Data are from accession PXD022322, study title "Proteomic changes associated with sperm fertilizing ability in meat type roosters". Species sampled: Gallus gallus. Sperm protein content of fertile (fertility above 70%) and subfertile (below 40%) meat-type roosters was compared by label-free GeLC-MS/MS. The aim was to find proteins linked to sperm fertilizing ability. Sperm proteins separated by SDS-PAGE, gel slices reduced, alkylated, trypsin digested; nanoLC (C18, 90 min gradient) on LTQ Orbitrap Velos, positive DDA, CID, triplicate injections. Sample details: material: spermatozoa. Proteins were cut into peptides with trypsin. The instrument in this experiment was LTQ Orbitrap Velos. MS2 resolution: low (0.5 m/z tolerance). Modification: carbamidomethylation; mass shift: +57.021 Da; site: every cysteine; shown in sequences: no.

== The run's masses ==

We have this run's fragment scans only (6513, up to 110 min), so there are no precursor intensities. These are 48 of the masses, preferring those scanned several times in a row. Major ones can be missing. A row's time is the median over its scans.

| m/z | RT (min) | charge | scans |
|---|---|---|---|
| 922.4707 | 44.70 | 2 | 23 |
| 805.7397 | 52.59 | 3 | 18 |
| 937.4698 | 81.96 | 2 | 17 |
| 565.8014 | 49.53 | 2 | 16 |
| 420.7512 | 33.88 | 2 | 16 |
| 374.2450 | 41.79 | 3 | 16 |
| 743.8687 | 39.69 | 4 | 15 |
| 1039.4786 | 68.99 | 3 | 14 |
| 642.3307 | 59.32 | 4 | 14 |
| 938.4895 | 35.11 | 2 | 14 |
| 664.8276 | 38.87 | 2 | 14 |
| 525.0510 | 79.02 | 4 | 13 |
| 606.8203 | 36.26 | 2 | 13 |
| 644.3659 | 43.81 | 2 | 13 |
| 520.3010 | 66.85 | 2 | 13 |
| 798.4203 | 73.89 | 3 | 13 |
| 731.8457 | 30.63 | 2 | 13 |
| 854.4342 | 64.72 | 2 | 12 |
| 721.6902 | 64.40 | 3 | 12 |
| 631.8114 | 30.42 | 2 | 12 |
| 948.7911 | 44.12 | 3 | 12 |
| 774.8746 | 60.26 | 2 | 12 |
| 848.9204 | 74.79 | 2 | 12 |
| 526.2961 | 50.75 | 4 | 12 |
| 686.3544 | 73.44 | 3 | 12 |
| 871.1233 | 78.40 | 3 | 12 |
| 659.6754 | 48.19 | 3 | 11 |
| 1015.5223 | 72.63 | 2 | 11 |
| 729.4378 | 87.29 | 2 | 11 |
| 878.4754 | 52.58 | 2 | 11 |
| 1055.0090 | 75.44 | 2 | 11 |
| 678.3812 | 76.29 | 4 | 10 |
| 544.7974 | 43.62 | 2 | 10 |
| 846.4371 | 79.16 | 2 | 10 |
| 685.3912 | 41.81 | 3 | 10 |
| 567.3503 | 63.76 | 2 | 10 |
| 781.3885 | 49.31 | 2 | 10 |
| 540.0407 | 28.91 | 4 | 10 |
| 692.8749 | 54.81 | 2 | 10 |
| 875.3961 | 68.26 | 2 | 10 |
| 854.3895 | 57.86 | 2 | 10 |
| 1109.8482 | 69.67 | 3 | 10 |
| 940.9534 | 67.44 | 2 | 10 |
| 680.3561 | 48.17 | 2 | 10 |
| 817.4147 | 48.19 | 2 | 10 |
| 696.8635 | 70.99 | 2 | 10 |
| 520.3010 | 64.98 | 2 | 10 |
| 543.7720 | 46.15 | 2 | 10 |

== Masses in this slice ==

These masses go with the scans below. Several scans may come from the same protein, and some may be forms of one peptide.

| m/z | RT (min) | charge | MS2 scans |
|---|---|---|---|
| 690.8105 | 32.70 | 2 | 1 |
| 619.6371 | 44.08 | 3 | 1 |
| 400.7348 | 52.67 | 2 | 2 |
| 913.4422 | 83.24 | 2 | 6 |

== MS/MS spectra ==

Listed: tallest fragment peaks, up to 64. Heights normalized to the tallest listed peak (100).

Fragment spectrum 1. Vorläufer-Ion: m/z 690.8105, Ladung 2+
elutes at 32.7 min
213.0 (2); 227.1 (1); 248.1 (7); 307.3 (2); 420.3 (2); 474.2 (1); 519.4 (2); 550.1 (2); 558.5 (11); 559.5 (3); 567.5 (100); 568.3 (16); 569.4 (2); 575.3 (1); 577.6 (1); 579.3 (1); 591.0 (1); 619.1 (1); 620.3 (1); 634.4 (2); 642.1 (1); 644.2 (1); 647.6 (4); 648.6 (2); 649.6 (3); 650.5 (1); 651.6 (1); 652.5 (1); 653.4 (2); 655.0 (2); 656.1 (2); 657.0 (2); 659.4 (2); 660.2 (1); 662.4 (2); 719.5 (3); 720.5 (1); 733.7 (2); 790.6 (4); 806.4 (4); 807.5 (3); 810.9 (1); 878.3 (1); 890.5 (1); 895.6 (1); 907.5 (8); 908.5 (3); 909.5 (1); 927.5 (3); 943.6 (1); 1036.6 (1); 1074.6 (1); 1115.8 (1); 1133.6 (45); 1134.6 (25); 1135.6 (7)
Call: SCPETSAEVLCK (prob. 99%)
Peak identities: y10²⁺ (567.5), y10 (1133.6), y10 isotope (1134.6), y10-H2O²⁺ (558.5), y8 (907.5), b2 (248.1), y7 (806.4), y11²⁺ (647.6), y6 (719.5), y8 isotope (908.5), y4 (519.4), y2 (307.3), y6 isotope (720.5)

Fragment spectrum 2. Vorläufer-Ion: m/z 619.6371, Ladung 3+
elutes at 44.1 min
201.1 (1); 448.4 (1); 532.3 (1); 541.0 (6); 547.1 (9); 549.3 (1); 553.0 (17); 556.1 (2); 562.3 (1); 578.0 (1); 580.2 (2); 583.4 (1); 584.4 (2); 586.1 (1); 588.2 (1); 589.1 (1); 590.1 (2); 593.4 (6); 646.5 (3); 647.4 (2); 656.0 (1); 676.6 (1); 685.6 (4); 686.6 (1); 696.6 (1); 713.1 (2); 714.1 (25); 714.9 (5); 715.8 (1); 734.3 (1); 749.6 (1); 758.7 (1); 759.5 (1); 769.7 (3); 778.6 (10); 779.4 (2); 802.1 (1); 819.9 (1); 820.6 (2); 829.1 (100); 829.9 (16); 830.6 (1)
Call: TVTEGECPSHLVVLCR (prob. 99%)
Peak identities: y14²⁺ (829.1), y12²⁺ (714.1), y14³⁺ (553.0), y13²⁺ (778.6), y4 or y14-H2O³⁺ (547.1), y11²⁺ (685.6), y5 (646.5), y5 isotope (647.4)

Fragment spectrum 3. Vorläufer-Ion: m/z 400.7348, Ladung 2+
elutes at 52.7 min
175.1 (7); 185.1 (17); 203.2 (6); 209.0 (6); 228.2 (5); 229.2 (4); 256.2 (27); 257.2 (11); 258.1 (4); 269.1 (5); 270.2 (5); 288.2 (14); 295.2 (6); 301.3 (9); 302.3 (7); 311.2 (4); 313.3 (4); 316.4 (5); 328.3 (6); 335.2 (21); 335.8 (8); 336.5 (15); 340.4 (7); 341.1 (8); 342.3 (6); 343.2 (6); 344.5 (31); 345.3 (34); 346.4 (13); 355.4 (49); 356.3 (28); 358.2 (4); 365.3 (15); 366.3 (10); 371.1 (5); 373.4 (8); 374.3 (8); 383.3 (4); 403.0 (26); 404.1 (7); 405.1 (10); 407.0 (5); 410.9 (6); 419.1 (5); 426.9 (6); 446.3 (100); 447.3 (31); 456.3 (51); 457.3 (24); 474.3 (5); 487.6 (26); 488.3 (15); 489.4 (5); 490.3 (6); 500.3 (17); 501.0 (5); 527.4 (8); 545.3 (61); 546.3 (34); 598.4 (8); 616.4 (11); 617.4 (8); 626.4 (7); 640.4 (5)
Call: (+42.01)-AAAVTGLR (prob. 99%)
Peak identities: y4 (446.3), y5 (545.3), b5 (456.3), y3 (345.3), y4 isotope (447.3), y7²⁺ (344.5), b3 (256.2), b2 (185.1), y2 (288.2), y6 (616.4), y5-H2O (527.4), y6-H2O or a7 (598.4), y1 (175.1), b7 (626.4), a3 (228.2)

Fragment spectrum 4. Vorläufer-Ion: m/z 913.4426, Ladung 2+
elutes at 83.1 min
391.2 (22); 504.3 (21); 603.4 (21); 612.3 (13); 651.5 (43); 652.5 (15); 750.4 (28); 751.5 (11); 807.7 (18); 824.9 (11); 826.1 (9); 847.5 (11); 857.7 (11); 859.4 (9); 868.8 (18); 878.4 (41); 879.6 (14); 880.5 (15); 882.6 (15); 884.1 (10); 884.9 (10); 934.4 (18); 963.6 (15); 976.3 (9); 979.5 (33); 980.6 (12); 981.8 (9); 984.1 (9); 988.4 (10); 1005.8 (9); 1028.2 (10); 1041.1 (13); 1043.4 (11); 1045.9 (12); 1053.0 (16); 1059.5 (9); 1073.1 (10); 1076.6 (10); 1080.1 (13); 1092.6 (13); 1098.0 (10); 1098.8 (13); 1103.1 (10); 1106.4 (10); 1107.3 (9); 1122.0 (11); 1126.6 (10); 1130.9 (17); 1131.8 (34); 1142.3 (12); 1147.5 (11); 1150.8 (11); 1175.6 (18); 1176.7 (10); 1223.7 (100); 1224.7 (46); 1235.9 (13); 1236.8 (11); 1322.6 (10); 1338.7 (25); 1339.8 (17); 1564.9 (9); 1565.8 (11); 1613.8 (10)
Call: IVDCDPFTQVFLESR (prob. 99%)
Peak identities: y10 (1223.7), y10 isotope (1224.7), y5 (651.5), y7 (878.4), y8 (979.5), y6 (750.4), y11 (1338.7), y3 (391.2), y4 (504.3), b5 (603.4), b10 (1175.6), y13²⁺ (807.7), y11 isotope (1339.8), y5 isotope (652.5), y7 isotope (879.6), y8 isotope (980.6), b7 (847.5), b13 isotope (1565.8), y6 isotope (751.5), b10 isotope (1176.7), b11 (1322.6), b9 (1076.6), y13 (1613.8), y9 (1126.6), b13 (1564.9), b9-NH3 (1059.5)

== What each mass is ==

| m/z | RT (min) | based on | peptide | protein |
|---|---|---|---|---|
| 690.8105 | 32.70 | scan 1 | SCPETSAEVLCK | CROT |
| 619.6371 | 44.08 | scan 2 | TVTEGECPSHLVVLCR | CROT |
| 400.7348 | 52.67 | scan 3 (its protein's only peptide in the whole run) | (+42.01)-AAAVTGLR | MPC2 (rests on one peptide) |
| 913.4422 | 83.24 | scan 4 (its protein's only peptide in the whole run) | IVDCDPFTQVFLESR | EFHC1 (rests on one peptide) |

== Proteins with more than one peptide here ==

- Scans 1 and 2: 2 peptides of Peroxisomal carnitine O-octanoyltransferase (CROT, A0A8V0XIT0). These scans cover residues 182-197 and 583-594 of its 612 residues.